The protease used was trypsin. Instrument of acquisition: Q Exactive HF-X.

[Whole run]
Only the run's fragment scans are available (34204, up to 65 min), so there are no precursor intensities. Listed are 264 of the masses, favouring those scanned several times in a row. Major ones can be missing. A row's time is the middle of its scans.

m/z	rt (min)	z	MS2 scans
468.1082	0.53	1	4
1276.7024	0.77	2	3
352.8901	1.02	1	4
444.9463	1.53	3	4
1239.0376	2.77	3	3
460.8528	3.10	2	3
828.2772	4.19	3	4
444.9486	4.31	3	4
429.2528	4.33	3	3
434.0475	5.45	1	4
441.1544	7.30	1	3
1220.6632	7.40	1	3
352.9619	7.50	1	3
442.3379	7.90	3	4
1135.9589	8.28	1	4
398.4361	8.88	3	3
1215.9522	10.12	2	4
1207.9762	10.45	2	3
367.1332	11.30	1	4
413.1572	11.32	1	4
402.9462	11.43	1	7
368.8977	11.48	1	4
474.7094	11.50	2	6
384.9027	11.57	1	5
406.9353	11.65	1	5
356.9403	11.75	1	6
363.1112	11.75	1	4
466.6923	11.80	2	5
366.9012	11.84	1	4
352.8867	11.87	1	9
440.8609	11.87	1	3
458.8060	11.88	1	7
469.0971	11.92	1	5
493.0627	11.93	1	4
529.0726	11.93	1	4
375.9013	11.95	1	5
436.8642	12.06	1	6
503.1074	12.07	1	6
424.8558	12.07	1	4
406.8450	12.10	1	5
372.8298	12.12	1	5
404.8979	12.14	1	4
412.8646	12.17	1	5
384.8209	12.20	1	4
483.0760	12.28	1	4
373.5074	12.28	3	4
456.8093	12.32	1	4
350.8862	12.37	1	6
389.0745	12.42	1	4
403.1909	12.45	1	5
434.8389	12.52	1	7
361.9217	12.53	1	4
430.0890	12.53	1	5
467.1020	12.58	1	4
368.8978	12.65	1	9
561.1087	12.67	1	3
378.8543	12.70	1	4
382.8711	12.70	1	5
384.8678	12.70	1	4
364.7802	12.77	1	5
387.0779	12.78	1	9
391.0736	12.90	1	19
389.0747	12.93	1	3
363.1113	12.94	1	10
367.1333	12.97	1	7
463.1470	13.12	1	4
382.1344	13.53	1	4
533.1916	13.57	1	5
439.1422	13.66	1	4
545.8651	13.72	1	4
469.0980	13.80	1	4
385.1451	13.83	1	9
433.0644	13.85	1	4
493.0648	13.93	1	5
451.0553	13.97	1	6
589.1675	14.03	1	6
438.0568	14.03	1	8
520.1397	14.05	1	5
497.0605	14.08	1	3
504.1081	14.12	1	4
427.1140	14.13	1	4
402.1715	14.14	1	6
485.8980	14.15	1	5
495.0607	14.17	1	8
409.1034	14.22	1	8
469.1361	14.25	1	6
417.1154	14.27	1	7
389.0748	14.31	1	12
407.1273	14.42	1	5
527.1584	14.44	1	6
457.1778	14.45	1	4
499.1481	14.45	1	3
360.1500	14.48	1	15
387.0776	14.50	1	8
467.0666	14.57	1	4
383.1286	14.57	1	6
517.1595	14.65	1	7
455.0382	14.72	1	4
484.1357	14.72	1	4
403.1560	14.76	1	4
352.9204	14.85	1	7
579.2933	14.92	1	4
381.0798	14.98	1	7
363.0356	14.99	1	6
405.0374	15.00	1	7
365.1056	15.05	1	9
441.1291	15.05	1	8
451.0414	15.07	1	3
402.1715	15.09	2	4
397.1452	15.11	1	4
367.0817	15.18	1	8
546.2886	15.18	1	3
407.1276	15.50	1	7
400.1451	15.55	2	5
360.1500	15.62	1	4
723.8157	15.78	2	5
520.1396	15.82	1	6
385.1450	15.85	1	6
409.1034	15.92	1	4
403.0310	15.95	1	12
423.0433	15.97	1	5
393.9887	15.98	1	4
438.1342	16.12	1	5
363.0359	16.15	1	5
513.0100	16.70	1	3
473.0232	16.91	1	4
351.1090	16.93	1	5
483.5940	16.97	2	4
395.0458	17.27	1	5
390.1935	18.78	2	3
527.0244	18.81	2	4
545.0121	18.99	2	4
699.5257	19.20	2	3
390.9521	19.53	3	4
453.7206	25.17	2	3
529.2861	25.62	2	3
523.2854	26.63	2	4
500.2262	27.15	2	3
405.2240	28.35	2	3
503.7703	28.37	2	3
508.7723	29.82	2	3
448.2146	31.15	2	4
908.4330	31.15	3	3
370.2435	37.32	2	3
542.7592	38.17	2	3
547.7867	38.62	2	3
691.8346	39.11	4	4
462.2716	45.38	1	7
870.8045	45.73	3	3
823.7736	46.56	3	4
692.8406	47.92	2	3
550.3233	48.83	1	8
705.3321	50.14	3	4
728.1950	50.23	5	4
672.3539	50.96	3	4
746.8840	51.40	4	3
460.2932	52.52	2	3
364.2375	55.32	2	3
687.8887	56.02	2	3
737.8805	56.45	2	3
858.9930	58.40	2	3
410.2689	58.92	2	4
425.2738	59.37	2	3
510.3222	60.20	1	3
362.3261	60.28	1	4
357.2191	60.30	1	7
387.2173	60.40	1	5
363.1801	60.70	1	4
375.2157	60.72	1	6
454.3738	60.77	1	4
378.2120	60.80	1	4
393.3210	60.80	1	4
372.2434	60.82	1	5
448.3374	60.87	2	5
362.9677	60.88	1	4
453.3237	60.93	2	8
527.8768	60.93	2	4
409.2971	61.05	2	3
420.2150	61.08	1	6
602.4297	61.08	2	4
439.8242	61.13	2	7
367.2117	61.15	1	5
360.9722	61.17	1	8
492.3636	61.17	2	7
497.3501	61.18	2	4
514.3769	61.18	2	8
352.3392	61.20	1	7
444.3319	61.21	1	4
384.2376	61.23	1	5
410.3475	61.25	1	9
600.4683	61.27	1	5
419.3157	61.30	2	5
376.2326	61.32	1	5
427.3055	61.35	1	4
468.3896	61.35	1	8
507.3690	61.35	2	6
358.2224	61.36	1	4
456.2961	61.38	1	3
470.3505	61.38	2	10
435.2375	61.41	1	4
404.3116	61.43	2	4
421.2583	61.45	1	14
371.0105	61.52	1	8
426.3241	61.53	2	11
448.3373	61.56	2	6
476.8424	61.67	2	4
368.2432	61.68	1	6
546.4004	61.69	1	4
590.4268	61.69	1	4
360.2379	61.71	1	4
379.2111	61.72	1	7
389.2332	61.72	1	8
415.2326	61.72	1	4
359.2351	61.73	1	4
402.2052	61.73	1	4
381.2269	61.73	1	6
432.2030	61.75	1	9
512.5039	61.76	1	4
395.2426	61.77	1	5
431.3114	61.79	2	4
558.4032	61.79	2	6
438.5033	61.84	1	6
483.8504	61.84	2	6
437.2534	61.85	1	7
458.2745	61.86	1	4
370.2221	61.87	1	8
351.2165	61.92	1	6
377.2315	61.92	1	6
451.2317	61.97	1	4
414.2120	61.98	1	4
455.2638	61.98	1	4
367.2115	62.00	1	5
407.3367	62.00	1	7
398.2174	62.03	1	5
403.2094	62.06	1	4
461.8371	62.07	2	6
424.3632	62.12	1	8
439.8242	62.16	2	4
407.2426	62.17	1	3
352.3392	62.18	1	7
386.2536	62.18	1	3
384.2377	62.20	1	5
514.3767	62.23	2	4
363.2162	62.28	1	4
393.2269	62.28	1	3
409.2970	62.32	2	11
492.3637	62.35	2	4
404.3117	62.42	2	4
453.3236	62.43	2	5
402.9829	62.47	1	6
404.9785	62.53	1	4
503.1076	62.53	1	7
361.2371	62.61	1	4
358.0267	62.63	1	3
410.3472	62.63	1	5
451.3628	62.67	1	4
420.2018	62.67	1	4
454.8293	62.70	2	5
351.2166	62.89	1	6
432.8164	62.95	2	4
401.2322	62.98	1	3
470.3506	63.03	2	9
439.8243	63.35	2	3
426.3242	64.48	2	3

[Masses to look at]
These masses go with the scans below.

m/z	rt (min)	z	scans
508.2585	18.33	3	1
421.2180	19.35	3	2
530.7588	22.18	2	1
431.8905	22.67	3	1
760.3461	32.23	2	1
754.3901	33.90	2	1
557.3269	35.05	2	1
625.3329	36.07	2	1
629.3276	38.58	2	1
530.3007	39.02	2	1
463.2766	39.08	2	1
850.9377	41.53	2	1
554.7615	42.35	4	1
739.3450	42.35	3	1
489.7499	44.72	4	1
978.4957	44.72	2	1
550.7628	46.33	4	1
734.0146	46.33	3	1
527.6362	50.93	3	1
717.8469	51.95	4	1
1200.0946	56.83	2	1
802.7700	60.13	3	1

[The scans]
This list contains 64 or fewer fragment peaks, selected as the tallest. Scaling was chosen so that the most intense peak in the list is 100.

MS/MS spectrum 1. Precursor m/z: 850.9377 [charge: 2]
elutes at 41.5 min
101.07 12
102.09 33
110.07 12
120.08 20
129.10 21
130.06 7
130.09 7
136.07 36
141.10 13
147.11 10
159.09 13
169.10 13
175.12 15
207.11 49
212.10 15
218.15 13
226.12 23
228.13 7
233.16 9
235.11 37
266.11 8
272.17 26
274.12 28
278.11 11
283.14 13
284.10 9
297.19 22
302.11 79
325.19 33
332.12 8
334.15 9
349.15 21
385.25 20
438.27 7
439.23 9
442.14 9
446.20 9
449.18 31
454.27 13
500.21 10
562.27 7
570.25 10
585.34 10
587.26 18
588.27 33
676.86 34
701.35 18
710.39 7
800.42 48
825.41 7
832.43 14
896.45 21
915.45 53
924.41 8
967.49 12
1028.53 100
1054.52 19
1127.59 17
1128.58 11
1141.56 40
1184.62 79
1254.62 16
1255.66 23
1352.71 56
Ions assigned: 175.12 y1 +R | 272.17 y2 +P | 385.25 y3 +L | 800.42 y7 | 915.45 y8 +D | 1028.53 y9 +L | 1127.59 y10 +V | 1184.62 y11 +G | 1255.66 y12 +A | 1352.71 y13 +P | 676.86 y13^2 | 235.11 b2 +AY | 349.15 b3 +N | 446.20 b4 +P | 332.12 b3-NH3 | 500.21 b5-NH3 | 207.11 a2 | 141.10 internal PA-CO | 169.10 internal PA | 212.10 internal NP | 226.12 internal PAG | 228.13 internal AGV | 278.11 internal YN | 283.14 internal NPA | 325.19 internal PAGV | 101.07 immonium Q | 136.07 immonium Y
Call: AYNPAGVLDSQAELPR
Match probability: 50%
Other contenders: AYNPAGVIDSQAELPR (50%)
The sequence fits with Ile and with Leu.

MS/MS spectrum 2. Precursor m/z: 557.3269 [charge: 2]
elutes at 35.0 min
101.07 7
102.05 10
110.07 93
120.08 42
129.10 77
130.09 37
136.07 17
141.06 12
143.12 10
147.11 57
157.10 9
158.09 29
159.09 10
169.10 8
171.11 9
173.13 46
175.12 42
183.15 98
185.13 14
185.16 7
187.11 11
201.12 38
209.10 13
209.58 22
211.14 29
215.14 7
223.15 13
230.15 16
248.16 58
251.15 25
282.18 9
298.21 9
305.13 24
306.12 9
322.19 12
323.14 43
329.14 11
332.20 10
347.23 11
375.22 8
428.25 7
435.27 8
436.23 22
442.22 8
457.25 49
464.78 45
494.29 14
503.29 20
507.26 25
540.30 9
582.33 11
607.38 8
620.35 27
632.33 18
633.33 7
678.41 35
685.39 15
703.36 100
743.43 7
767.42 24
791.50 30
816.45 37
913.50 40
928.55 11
Ions assigned: 147.11 y1 +K | 248.16 y2 +T | 347.23 y3 +V | 494.29 y4 +F | 607.38 y5 +I | 678.41 y6 +A | 791.50 y7 +L | 928.55 y8 +H | 464.78 y8^2 | 323.14 b3 +NAH | 436.23 b4 +L | 507.26 b5 +A | 620.35 b6 +I | 767.42 b7 +F | 129.10 y1-H2O | 130.09 y1-NH3 | 230.15 y2-H2O | 305.13 b3-H2O | 306.12 b3-NH3 | 158.09 a2 | 173.13 internal VT-CO | 185.13 internal LA | 201.12 internal VT | 209.10 internal AH | 223.15 internal HL-CO | 251.15 internal HL | 298.21 internal LAI | 322.19 internal AHL | 332.20 internal AIF | 435.27 internal HLAI | 110.07 immonium H | 120.08 immonium F
Call: NAHLAIFVTK
Match probability: 99%

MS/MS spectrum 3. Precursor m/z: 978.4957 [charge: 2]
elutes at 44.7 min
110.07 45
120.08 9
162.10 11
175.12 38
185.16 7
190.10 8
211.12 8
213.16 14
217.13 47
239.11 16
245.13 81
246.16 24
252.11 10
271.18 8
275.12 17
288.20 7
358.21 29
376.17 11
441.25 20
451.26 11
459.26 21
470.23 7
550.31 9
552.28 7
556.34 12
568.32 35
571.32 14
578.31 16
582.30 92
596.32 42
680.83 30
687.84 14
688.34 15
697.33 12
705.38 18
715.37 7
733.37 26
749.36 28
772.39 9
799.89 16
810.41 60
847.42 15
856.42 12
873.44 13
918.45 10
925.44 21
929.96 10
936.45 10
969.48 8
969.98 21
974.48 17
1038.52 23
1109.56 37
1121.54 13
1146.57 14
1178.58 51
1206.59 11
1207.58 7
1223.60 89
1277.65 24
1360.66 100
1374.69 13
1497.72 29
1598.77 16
Ions assigned: 175.12 y1 +R | 288.20 y2 +L | 451.26 y3 +Y | 582.30 y4 +M | 697.33 y5 +D | 810.41 y6 +I | 925.44 y7 +D | 1038.52 y8 +L | 1109.56 y9 +A | 1223.60 y10 +N | 1360.66 y11 +H | 680.83 y11^2 | 1497.72 y12 +H | 749.36 y12^2 | 1598.77 y13 +T | 799.89 y13^2 | 856.42 y14^2 +I | 929.96 y15^2 +F | 245.13 b2 +PF | 358.21 b3 +I | 459.26 b4 +T | 596.32 b5 +H | 733.37 b6 +H | 847.42 b7 +N | 918.45 b8 +A | 1146.57 b10 +LD | 687.84 b12^2 +ID | 271.18 y2-NH3 | 441.25 b4-H2O | 578.31 b5-H2O | 715.37 b6-H2O | 217.13 a2 | 568.32 a5 | 705.38 a6 | 969.48 precursor-H2O^2 | 969.98 precursor-NH3^2 | 211.12 internal TH-CO | 239.11 internal TH | 252.11 internal HN | 275.12 internal HH | 376.17 internal THH | 110.07 immonium H | 120.08 immonium F | 688.34 b12^2 iso1
Call: PFITHHNALDIDMYLR
Match probability: 99%

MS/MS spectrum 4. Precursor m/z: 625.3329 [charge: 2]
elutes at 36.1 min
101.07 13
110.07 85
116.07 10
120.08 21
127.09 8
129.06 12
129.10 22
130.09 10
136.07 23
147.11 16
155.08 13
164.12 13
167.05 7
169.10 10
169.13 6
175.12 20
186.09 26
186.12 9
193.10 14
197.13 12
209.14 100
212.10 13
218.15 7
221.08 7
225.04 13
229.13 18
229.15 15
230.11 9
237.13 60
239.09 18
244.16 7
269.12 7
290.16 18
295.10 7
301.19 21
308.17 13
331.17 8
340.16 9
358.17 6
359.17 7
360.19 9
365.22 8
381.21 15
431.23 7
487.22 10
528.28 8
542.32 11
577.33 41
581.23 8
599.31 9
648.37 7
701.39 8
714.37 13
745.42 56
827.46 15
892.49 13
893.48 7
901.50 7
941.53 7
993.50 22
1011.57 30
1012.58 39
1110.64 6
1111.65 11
Ions assigned: 147.11 y1 +K | 218.15 y2 +A | 381.21 y3 +Y | 577.33 y5 +PV | 648.37 y6 +A | 745.42 y7 +P | 892.49 y8 +F | 129.06 b2 +GA | 186.09 b3 +G | 358.17 b5 +AT | 129.10 y1-H2O | 130.09 y1-NH3 | 340.16 b5-H2O | 487.22 b6-H2O | 101.07 a2 | 212.10 internal GAT-H2O | 230.11 internal GAT | 360.19 internal PVY | 365.22 internal PAPV | 431.23 internal APVY | 528.28 internal PAPVY | 599.31 internal PAPVYA | 120.08 immonium F | 136.07 immonium Y
Call: GAGATFPAPVYAK
Match probability: 99%

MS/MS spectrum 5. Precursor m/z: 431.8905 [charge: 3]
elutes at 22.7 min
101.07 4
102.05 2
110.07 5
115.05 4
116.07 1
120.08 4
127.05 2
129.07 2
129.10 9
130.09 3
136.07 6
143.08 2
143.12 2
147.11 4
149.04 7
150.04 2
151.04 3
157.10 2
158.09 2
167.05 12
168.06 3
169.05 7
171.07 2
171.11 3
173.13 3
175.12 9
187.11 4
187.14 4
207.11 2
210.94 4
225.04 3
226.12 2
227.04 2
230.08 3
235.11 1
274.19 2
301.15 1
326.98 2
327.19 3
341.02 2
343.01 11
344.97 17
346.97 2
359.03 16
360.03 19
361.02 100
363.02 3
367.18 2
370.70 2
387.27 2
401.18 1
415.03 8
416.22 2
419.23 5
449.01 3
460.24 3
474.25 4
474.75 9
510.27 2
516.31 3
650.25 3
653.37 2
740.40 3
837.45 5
Ions assigned: 175.12 y1 +R | 274.19 y2 +V | 387.27 y3 +L | 516.31 y4 +E | 653.37 y5 +H | 327.19 y5^2 | 740.40 y6 +S | 370.70 y6^2 | 837.45 y7 +P | 419.23 y7^2 | 115.05 b2 +GG | 230.08 b3 +D | 158.09 y1-NH3 | 474.25 y8-H2O^2 | 474.75 y8-NH3^2 | 101.07 immonium Q | 102.05 immonium E | 110.07 immonium H
Call: GGDVQPSHELVR
Match probability: 99%

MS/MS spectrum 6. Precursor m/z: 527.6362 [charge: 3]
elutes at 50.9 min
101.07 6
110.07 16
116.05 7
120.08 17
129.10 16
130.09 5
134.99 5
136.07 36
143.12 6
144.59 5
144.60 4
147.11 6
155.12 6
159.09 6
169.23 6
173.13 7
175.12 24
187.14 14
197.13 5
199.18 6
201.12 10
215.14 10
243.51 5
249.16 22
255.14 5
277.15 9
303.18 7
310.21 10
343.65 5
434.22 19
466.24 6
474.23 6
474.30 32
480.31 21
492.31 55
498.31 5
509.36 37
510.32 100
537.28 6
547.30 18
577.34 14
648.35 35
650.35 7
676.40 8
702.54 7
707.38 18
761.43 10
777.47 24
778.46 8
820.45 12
Ions assigned: 175.12 y1 +R | 303.18 y2 +Q | 434.22 y3 +M | 547.30 y4 +L | 648.35 y5 +T | 761.43 y6 +L | 215.14 b2 +TL | 466.24 b4 +HN | 537.28 b5 +A | 650.35 b6 +L | 707.38 b7 +G | 820.45 b8 +L | 197.13 b2-H2O | 187.14 a2 | 474.23 internal TLMQ | 101.07 immonium Q | 110.07 immonium H
Call: TLHNALGLLTLMQR
Match probability: 99%

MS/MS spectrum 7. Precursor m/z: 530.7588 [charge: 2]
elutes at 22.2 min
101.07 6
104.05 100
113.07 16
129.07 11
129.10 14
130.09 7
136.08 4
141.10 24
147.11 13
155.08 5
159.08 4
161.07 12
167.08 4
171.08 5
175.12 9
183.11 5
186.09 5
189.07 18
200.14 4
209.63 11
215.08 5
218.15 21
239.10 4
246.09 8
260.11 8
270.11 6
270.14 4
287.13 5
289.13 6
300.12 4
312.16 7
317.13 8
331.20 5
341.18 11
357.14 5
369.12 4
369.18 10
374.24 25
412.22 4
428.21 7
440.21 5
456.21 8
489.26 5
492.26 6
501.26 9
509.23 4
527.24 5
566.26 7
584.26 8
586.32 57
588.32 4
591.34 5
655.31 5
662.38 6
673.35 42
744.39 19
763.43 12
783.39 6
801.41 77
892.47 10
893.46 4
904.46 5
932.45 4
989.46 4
Ions assigned: 147.11 y1 +K | 218.15 y2 +A | 374.24 y4 +GV | 489.26 y5 +D | 586.32 y6 +P | 673.35 y7 +S | 744.39 y8 +A | 801.41 y9 +G | 932.45 y10 +M | 129.07 b2 +AG | 260.11 b3 +M | 317.13 b4 +G | 129.10 y1-H2O | 130.09 y1-NH3 | 200.14 y2-H2O | 783.39 y9-H2O | 101.07 a2 | 289.13 a4 | 159.08 internal AS | 161.07 internal GM-CO | 189.07 internal GM | 246.09 internal GMG | 270.11 internal PDG | 300.12 internal SPD | 357.14 internal SPDG | 369.18 internal PDGV | 440.21 internal PDGVA | 104.05 immonium M
Call: AGMGASPDGVAK
Match probability: 99%

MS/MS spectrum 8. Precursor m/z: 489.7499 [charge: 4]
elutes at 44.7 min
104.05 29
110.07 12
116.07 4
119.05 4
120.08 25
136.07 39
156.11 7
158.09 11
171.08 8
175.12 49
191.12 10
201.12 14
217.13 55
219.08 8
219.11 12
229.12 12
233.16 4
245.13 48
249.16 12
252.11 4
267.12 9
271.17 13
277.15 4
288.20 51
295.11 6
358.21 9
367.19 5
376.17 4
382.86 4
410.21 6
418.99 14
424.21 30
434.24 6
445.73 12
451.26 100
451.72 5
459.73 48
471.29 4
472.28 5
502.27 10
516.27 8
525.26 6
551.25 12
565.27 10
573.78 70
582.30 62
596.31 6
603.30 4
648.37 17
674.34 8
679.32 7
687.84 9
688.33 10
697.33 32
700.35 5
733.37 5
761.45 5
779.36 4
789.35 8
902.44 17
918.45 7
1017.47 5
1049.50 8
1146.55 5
The same neutral mass as scan 3, in a different charge state and at about the same time. The peaks in common include scan 3's b6, b8, b12^2, y1, y2, y3, y4 and y5.
Ions assigned: 175.12 y1 +R | 288.20 y2 +L | 451.26 y3 +Y | 582.30 y4 +M | 697.33 y5 +D | 245.13 b2 +PF | 358.21 b3 +I | 596.31 b5 +TH | 733.37 b6 +H | 367.19 b6^2 | 424.21 b7^2 +N | 918.45 b8 +A | 459.73 b8^2 | 516.27 b9^2 +L | 573.78 b10^2 +D | 382.86 b10^3 | 687.84 b12^2 +ID | 158.09 y1-NH3 | 271.17 y2-NH3 | 434.24 y3-NH3 | 565.27 y4-NH3 | 679.32 y5-H2O | 603.30 y10-H2O^2 | 217.13 a2 | 201.12 internal LD-CO | 229.12 internal LD | 249.16 internal YL-CO | 252.11 internal HN | 267.12 internal MY-CO | 277.15 internal YL | 295.11 internal MY | 376.17 internal THH | 104.05 immonium M | 110.07 immonium H | 120.08 immonium F | 136.07 immonium Y
Call: PFITHHNALDIDMYLR
Match probability: 99%

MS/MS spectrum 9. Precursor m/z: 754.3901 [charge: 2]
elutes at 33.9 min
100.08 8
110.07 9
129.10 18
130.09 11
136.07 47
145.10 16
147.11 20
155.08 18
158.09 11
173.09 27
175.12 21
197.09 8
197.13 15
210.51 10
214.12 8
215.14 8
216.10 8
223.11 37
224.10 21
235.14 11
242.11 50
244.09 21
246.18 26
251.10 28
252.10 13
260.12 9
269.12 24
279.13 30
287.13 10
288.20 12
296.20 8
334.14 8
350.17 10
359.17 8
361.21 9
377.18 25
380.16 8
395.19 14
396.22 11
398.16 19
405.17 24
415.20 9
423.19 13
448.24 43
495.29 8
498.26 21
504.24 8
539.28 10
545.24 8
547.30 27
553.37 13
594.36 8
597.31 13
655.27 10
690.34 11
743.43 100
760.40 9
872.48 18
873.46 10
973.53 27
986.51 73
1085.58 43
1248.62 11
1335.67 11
Ions assigned: 147.11 y1 +K | 246.18 y2 +V | 361.21 y3 +D | 448.24 y4 +S | 547.30 y5 +V | 743.43 y7 +PV | 872.48 y8 +E | 986.51 y9 +N | 1085.58 y10 +V | 1335.67 y12 +SY | 173.09 b2 +AT | 260.12 b3 +S | 423.19 b4 +Y | 129.10 y1-H2O | 130.09 y1-NH3 | 155.08 b2-H2O | 242.11 b3-H2O | 405.17 b4-H2O | 504.24 b5-H2O | 145.10 a2 | 395.19 a4 | 197.13 internal PV | 214.12 internal VN | 216.10 internal NE-CO | 223.11 internal SY-CO | 244.09 internal NE | 251.10 internal SY | 296.20 internal PVV | 350.17 internal SYV | 377.18 internal YVN | 498.26 internal PVVSD | 136.07 immonium Y
Call: ATSYVNEPVVSDVK
Match probability: 90%

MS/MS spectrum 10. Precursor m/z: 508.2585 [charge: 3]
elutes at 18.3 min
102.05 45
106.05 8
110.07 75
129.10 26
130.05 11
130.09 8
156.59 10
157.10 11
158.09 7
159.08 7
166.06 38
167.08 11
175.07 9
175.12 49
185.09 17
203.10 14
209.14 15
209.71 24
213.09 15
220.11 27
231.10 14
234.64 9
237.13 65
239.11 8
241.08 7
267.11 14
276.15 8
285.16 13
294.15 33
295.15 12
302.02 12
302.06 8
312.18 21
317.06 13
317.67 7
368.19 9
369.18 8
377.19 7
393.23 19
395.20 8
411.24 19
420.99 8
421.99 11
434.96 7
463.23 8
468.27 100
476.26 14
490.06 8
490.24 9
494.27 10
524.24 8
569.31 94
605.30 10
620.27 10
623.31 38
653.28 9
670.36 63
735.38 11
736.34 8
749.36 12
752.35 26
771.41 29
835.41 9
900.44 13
Ions assigned: 175.12 y1 +R | 312.18 y2 +H | 156.59 y2^2 | 411.24 y3 +V | 468.27 y4 +G | 234.64 y4^2 | 569.31 y5 +T | 285.16 y5^2 | 670.36 y6 +T | 771.41 y7 +T | 900.44 y8 +E | 237.13 b2 +VH | 294.15 b3 +G | 393.23 b4 +V | 494.27 b5 +T | 623.31 b6 +E | 752.35 b7 +E | 158.09 y1-NH3 | 295.15 y2-NH3 | 476.26 b5-H2O | 605.30 b6-H2O | 209.14 a2 | 129.10 internal GV-CO | 157.10 internal GV | 159.08 internal TG | 185.09 internal TT-H2O | 203.10 internal TT | 213.09 internal TE-H2O | 231.10 internal TE | 395.20 internal HGVT | 102.05 immonium E | 110.07 immonium H
Call: VHGVTEETTTGVHR
Match probability: 99%

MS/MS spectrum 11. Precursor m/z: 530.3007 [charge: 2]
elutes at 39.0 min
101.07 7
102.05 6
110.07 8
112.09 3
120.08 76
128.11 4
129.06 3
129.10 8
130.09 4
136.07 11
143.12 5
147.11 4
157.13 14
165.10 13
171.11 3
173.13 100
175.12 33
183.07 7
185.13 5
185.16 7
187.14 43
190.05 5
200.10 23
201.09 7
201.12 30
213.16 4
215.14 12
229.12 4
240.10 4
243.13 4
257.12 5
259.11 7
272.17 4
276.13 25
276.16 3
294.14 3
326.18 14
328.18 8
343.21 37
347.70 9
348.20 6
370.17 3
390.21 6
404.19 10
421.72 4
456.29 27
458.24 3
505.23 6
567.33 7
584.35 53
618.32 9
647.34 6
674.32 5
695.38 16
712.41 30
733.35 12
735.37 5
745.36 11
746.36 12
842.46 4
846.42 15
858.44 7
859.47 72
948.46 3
Ions assigned: 175.12 y1 +R | 343.21 y3 +PA | 456.29 y4 +L | 584.35 y5 +Q | 712.41 y6 +Q | 859.47 y7 +F | 201.12 b2 +SI | 326.18 y3-NH3 | 567.33 y5-NH3 | 695.38 y6-NH3 | 421.72 y7-NH3^2 | 458.24 b4-H2O | 173.13 a2 | 257.12 internal QQ | 276.13 internal FQ | 404.19 internal FQQ | 101.07 immonium Q | 112.09 immonium R-NH3 | 120.08 immonium F
Call: SIFQQLPAR
Match probability: 99%

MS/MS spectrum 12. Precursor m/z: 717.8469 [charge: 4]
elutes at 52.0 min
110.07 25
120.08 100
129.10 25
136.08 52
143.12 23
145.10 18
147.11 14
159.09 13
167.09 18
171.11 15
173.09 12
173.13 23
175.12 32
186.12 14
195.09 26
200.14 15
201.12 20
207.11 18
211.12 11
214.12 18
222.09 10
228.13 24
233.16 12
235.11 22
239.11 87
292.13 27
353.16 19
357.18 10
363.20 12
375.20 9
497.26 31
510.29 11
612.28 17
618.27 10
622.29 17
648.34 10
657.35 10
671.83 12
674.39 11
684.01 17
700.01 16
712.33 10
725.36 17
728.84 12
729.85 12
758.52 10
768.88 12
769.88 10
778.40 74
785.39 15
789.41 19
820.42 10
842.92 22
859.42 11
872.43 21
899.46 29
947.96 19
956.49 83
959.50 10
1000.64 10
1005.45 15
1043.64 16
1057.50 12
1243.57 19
Ions assigned: 175.12 y1 +R | 497.26 y4 +HGQ | 612.28 y5 +D | 725.36 y6 +L | 872.43 y7 +F | 1057.50 y9 +NA | 1243.57 y11 +AD | 622.29 y11^2 | 671.83 y12^2 +V | 728.84 y13^2 +N | 785.39 y14^2 +L | 173.09 b2 +TA | 618.27 b6 | 1005.45 b10 | 145.10 a2 | 375.20 internal FLN | 110.07 immonium H | 120.08 immonium F
Call: TADKDSATSQFFLNVADNAFLDHGQR
Match probability: 99%

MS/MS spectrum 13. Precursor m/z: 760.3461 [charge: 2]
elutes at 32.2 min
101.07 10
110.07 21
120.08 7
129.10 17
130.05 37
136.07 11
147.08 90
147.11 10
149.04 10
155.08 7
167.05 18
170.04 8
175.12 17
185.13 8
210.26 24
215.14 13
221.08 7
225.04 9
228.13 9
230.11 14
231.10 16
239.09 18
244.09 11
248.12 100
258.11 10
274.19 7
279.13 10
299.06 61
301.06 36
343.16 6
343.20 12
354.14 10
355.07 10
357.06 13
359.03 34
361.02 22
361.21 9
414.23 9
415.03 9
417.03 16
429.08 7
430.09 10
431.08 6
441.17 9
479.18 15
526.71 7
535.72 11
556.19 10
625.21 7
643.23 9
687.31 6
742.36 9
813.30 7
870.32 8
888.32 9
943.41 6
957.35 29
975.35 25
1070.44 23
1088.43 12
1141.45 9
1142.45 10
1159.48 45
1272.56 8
Ions assigned: 147.08 y1 +Q | 248.12 y2 +T | 361.21 y3 +L | 354.14 b3 +DTH | 441.17 b4 +S | 556.19 b5 +D | 643.23 b6 +S | 888.32 b9 +TSG | 975.35 b10 +S | 1088.43 b11 +L | 1159.48 b12 +A | 1272.56 b13 +L | 687.31 b14^2 +T | 130.05 y1-NH3 | 230.11 y2-H2O | 231.10 y2-NH3 | 343.20 y3-H2O | 414.23 y4-H2O | 625.21 b6-H2O | 813.30 b8-H2O | 870.32 b9-H2O | 957.35 b10-H2O | 479.18 b10-H2O^2 | 1070.44 b11-H2O | 535.72 b11-H2O^2 | 1141.45 b12-H2O | 185.13 internal LA | 215.14 internal LT | 101.07 immonium Q | 110.07 immonium H | 1142.45 b12-H2O iso1
Call: DTHSDSTSGSLALTQ
Match probability: 99%

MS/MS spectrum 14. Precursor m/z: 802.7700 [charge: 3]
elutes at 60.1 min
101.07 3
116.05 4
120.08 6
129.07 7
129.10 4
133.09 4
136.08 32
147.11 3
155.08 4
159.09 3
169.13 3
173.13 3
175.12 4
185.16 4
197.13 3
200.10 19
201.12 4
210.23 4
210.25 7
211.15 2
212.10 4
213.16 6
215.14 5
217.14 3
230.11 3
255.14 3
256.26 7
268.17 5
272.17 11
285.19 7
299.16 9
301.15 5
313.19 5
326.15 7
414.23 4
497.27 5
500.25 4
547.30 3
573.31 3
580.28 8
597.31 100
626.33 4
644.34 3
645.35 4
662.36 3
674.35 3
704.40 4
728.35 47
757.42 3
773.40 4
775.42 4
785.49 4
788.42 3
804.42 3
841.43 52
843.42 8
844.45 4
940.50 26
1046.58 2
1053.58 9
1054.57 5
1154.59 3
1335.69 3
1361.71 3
Ions assigned: 175.12 y1 +R | 272.17 y2 +P | 500.25 y4 +NN | 597.31 y5 +P | 299.16 y5^2 | 728.35 y6 +M | 841.43 y7 +L | 940.50 y8 +V | 1053.58 y9 +L | 129.07 b2 +GA | 200.10 b3 +A | 313.19 b4 +L | 414.23 b5 +T | 662.36 b7 +TF | 775.42 b8 +I | 1046.58 b11 +SLA | 255.14 y2-NH3 | 580.28 y5-NH3 | 497.27 b6-H2O | 644.34 b7-H2O | 757.42 b8-H2O | 844.45 b9-H2O | 1335.69 b14-H2O | 101.07 a2 | 285.19 a4 | 173.13 internal IS-CO | 185.16 internal LV-CO | 197.13 internal LT-H2O | 201.12 internal IS | 212.10 internal PN | 213.16 internal LV | 215.14 internal LT | 326.15 internal PNN | 120.08 immonium F | 136.08 immonium Y
Call: GAALTTFISLAGSYLVLMPNNPR
Match probability: 99%

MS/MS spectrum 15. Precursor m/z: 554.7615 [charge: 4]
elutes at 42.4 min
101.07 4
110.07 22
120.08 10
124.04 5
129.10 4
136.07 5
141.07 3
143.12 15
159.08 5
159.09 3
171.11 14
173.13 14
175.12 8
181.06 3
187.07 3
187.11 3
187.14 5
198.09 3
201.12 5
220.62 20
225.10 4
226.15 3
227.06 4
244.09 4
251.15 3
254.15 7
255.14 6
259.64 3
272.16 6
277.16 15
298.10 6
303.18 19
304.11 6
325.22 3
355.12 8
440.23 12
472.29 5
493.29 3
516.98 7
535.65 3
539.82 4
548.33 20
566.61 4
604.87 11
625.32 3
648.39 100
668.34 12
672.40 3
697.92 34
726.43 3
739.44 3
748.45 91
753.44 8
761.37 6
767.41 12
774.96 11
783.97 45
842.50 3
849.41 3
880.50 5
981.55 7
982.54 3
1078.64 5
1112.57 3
Ions assigned: 175.12 y1 +R | 303.18 y3 +GA | 440.23 y4 +H | 220.62 y4^2 | 277.16 y5^2 +L | 668.34 y6 +D | 767.41 y7 +V | 880.50 y8 +I | 981.55 y9 +T | 1112.57 y10 +M | 625.32 y11^2 +H | 849.41 y15^2 | 566.61 y15^3 | 244.09 b2 +QD | 227.06 b2-NH3 | 298.10 b3-NH3 | 355.12 b4-NH3 | 101.07 a1 | 110.07 immonium H | 120.08 immonium F
Call: QDAGM[Oxidation]FDVSHMTIVDLHGAR
Match probability: 98%

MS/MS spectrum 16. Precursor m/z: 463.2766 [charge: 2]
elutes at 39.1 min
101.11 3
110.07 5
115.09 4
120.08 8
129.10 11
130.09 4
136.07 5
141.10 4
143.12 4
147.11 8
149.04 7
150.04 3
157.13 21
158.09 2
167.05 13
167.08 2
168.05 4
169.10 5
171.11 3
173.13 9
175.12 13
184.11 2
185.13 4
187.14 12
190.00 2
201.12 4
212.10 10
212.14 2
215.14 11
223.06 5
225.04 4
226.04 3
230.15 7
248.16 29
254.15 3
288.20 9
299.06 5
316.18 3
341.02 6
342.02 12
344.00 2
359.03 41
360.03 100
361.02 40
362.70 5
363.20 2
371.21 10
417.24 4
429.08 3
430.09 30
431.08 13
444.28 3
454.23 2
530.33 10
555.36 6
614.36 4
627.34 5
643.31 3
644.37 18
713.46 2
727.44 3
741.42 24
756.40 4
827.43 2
Ions assigned: 175.12 y1 +R | 288.20 y2 +L | 417.24 y3 +E | 530.33 y4 +L | 644.37 y5 +N | 741.42 y6 +P | 371.21 y6^2 | 185.13 b2 +AI | 158.09 y1-NH3 | 627.34 y5-NH3 | 362.70 y6-NH3^2 | 157.13 a2 | 454.23 internal PNLE
Call: AIPNLELR
Match probability: 95%

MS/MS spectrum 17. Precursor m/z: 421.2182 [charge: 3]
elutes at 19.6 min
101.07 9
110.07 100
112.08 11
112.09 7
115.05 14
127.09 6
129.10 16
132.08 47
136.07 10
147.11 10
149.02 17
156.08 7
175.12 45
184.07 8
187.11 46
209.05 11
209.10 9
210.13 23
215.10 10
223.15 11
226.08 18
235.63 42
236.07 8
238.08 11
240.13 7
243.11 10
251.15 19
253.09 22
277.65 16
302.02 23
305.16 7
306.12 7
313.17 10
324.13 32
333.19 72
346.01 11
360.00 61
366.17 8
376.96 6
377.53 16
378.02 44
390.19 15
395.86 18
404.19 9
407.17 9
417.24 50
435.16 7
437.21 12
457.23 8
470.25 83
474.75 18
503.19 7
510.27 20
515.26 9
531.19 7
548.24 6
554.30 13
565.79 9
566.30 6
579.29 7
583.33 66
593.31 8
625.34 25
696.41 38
Ions assigned: 175.12 y1 +R | 333.19 y3 +GT | 470.25 y4 +H | 235.63 y4^2 | 583.33 y5 +I | 696.41 y6 +L | 417.24 y7^2 +H | 474.75 y8^2 +D | 510.27 y9^2 +A | 243.11 b2 +NQ | 566.30 y5-NH3 | 565.79 y10-NH3^2 | 226.08 b2-NH3 | 223.15 internal HL-CO | 251.15 internal HL | 253.09 internal DH | 324.13 internal ADH | 366.17 internal DHL | 437.21 internal ADHL | 101.07 immonium Q | 110.07 immonium H | 112.09 immonium R-NH3
Call: NQADHLIHGTR
Match probability: 99%

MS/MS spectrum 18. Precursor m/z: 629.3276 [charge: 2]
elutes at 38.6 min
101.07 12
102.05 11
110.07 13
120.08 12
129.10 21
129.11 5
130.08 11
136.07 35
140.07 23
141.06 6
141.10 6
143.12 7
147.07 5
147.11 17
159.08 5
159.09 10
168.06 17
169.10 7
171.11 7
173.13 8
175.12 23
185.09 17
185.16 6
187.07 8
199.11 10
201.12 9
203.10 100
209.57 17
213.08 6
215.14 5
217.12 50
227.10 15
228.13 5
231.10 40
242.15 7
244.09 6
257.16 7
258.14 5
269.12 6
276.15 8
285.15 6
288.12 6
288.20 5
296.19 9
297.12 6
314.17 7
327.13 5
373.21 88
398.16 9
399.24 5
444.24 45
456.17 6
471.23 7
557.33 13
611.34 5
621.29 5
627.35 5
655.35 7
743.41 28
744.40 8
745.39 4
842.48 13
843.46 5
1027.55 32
Ions assigned: 147.11 y1 +K | 276.15 y2 +E | 373.21 y3 +P | 444.24 y4 +A | 557.33 y5 +L | 743.41 y6 +W | 842.48 y7 +V | 1027.55 y10 +GGA | 231.10 b2 +TE | 288.12 b3 +G | 129.10 y1-H2O | 130.08 y1-NH3 | 258.14 y2-H2O | 213.08 b2-H2O | 327.13 b4-H2O | 398.16 b5-H2O | 203.10 a2 | 141.10 internal AP-CO | 143.12 internal AV-CO | 159.08 internal EG-CO | 169.10 internal AP | 171.11 internal AV | 187.07 internal EG | 199.11 internal PE-CO | 227.10 internal PE | 228.13 internal GAV | 244.09 internal EGG | 285.15 internal GGAV | 399.24 internal VWL | 102.05 immonium E | 159.09 immonium W
Call: TEGGAVWLAPEK
Match probability: 99%

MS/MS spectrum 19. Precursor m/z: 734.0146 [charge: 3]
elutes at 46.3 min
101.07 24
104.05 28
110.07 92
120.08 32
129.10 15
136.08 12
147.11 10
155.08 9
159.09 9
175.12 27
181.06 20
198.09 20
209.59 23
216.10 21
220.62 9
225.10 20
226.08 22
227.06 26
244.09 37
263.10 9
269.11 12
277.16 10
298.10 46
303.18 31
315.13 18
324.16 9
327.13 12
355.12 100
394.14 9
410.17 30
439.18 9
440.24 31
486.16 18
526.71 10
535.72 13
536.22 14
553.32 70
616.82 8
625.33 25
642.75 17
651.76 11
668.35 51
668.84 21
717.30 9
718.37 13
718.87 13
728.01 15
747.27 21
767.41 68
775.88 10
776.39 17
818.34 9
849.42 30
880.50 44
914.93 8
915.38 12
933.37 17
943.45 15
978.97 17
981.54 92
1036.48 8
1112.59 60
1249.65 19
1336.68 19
Relative to scan 15, the neutral mass is about 15.99 Da lighter. Recurring here: scan 15's y5^2, y6, y7, y8, y9, y10, y11^2 and y15^2.
Ions assigned: 175.12 y1 +R | 303.18 y3 +GA | 440.24 y4 +H | 220.62 y4^2 | 553.32 y5 +L | 277.16 y5^2 | 668.35 y6 +D | 767.41 y7 +V | 880.50 y8 +I | 981.54 y9 +T | 1112.59 y10 +M | 1249.65 y11 +H | 625.33 y11^2 | 1336.68 y12 +S | 668.84 y12^2 | 718.37 y13^2 +V | 775.88 y14^2 +D | 849.42 y15^2 +F | 914.93 y16^2 +M | 943.45 y17^2 +G | 978.97 y18^2 +A | 1036.48 y19^2 +D | 244.09 b2 +QD | 315.13 b3 +A | 717.30 b13^2 | 616.82 y11-NH3^2 | 226.08 b2-H2O | 227.06 b2-NH3 | 298.10 b3-NH3 | 355.12 b4-NH3 | 486.16 b5-NH3 | 747.27 b7-H2O | 933.37 b9-H2O | 535.72 b10-H2O^2 | 536.22 b10-NH3^2 | 651.76 b12-H2O^2 | 101.07 a1 | 216.10 a2 | 728.01 precursor-H2O^3 | 225.10 internal SH | 263.10 internal FD | 269.11 internal HM | 324.16 internal VSH | 394.14 internal MFD | 104.05 immonium M | 110.07 immonium H | 120.08 immonium F | 718.87 y13^2 iso1
Call: QDAGMFDVSHMTIVDLHGAR
Match probability: 99%

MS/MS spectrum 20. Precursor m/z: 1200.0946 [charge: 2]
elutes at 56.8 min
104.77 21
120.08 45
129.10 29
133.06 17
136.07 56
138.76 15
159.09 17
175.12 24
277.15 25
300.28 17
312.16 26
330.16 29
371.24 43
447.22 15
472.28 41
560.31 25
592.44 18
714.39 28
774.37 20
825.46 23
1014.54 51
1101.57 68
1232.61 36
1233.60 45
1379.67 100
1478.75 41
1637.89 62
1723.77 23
Ions assigned: 175.12 y1 +R | 371.24 y3 +PV | 472.28 y4 +T | 714.39 y6 +EI | 1014.54 y10 | 1101.57 y11 +S | 1232.61 y12 +M | 1379.67 y13 +F | 1478.75 y14 +V | 330.16 b3 +ESL | 312.16 b3-H2O | 774.37 b7-H2O | 277.15 internal LY | 120.08 immonium F | 136.07 immonium Y
Call: ESLYLADEVFMSGTAAEITPVR
Match probability: 90%

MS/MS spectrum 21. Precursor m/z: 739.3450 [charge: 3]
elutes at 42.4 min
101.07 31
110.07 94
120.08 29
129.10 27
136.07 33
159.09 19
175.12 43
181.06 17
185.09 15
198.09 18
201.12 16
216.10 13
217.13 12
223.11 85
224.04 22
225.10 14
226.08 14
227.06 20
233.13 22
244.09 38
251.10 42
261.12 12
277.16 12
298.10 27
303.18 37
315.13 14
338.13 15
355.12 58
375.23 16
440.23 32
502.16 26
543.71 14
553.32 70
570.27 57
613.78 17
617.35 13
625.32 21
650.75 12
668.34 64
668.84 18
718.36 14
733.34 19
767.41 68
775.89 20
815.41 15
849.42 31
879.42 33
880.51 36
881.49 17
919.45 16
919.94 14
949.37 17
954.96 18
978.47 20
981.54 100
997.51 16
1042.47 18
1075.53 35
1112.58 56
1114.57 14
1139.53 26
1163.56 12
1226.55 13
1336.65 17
Same neutral mass as scan 15, at another charge and at about the same time. The peaks in common include that scan's y4, y5^2, y6, y7, y9, y10, y11^2 and y15^2.
Ions assigned: 175.12 y1 +R | 303.18 y3 +GA | 440.23 y4 +H | 553.32 y5 +L | 277.16 y5^2 | 668.34 y6 +D | 767.41 y7 +V | 981.54 y9 +TI | 1112.58 y10 +M | 625.32 y11^2 +H | 668.84 y12^2 +S | 775.89 y14^2 +DV | 849.42 y15^2 +F | 244.09 b2 +QD | 315.13 b3 +A | 226.08 b2-H2O | 227.06 b2-NH3 | 298.10 b3-NH3 | 355.12 b4-NH3 | 502.16 b5-NH3 | 949.37 b9-H2O | 543.71 b10-H2O^2 | 101.07 a1 | 216.10 a2 | 733.34 precursor-H2O^3 | 225.10 internal SH | 110.07 immonium H | 120.08 immonium F
Call: QDAGM[Oxidation]FDVSHMTIVDLHGAR
Match probability: 99%

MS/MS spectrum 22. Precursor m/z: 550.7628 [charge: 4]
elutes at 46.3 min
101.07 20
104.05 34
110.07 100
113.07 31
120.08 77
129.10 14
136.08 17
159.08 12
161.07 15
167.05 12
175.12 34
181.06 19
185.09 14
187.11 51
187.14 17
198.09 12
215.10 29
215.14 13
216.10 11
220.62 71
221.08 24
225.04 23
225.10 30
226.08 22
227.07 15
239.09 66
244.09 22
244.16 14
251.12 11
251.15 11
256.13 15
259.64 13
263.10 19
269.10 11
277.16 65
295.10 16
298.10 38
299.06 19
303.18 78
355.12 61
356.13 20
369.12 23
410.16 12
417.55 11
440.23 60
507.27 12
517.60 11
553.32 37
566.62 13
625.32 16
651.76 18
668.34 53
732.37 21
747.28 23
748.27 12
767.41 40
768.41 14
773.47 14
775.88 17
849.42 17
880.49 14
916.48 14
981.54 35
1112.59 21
The same neutral mass as scan 19, at another charge and at about the same time. Shared peaks include that scan's y6, y7, y8, y9, y10, y11^2, y14^2 and y15^2.
Ions assigned: 175.12 y1 +R | 303.18 y3 +GA | 440.23 y4 +H | 220.62 y4^2 | 553.32 y5 +L | 277.16 y5^2 | 668.34 y6 +D | 767.41 y7 +V | 880.49 y8 +I | 981.54 y9 +T | 1112.59 y10 +M | 625.32 y11^2 +H | 775.88 y14^2 +DVS | 517.60 y14^3 | 849.42 y15^2 +F | 566.62 y15^3 | 244.09 b2 +QD | 226.08 b2-H2O | 227.07 b2-NH3 | 298.10 b3-NH3 | 355.12 b4-NH3 | 747.28 b7-H2O | 651.76 b12-H2O^2 | 101.07 a1 | 216.10 a2 | 187.11 internal VS | 187.14 internal TI-CO | 215.10 internal DV | 215.14 internal TI | 225.10 internal SH | 251.15 internal LH | 263.10 internal FD | 269.10 internal HM | 356.13 internal SHM | 104.05 immonium M | 110.07 immonium H | 120.08 immonium F
Call: QDAGMFDVSHMTIVDLHGAR
Match probability: 99%

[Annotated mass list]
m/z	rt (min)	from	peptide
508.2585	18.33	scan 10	VHGVTEETTTGVHR
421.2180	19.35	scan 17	NQADHLIHGTR
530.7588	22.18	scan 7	AGMGASPDGVAK
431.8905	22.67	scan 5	GGDVQPSHELVR
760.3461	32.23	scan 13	DTHSDSTSGSLALTQ
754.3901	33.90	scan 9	ATSYVNEPVVSDVK
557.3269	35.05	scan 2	NAHLAIFVTK
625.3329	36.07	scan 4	GAGATFPAPVYAK
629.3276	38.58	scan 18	TEGGAVWLAPEK
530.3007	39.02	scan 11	SIFQQLPAR
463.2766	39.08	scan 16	AIPNLELR
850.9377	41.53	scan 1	AYNPAGVLDSQAELPR (I or L uncertain)
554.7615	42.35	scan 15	QDAGM[Oxidation]FDVSHMTIVDLHGAR
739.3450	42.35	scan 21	QDAGM[Oxidation]FDVSHMTIVDLHGAR
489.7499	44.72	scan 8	PFITHHNALDIDMYLR
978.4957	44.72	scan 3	PFITHHNALDIDMYLR
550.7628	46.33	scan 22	QDAGMFDVSHMTIVDLHGAR
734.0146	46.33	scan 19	QDAGMFDVSHMTIVDLHGAR
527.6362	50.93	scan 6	TLHNALGLLTLMQR
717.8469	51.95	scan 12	TADKDSATSQFFLNVADNAFLDHGQR
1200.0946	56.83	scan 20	ESLYLADEVFMSGTAAEITPVR
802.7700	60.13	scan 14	GAALTTFISLAGSYLVLMPNNPR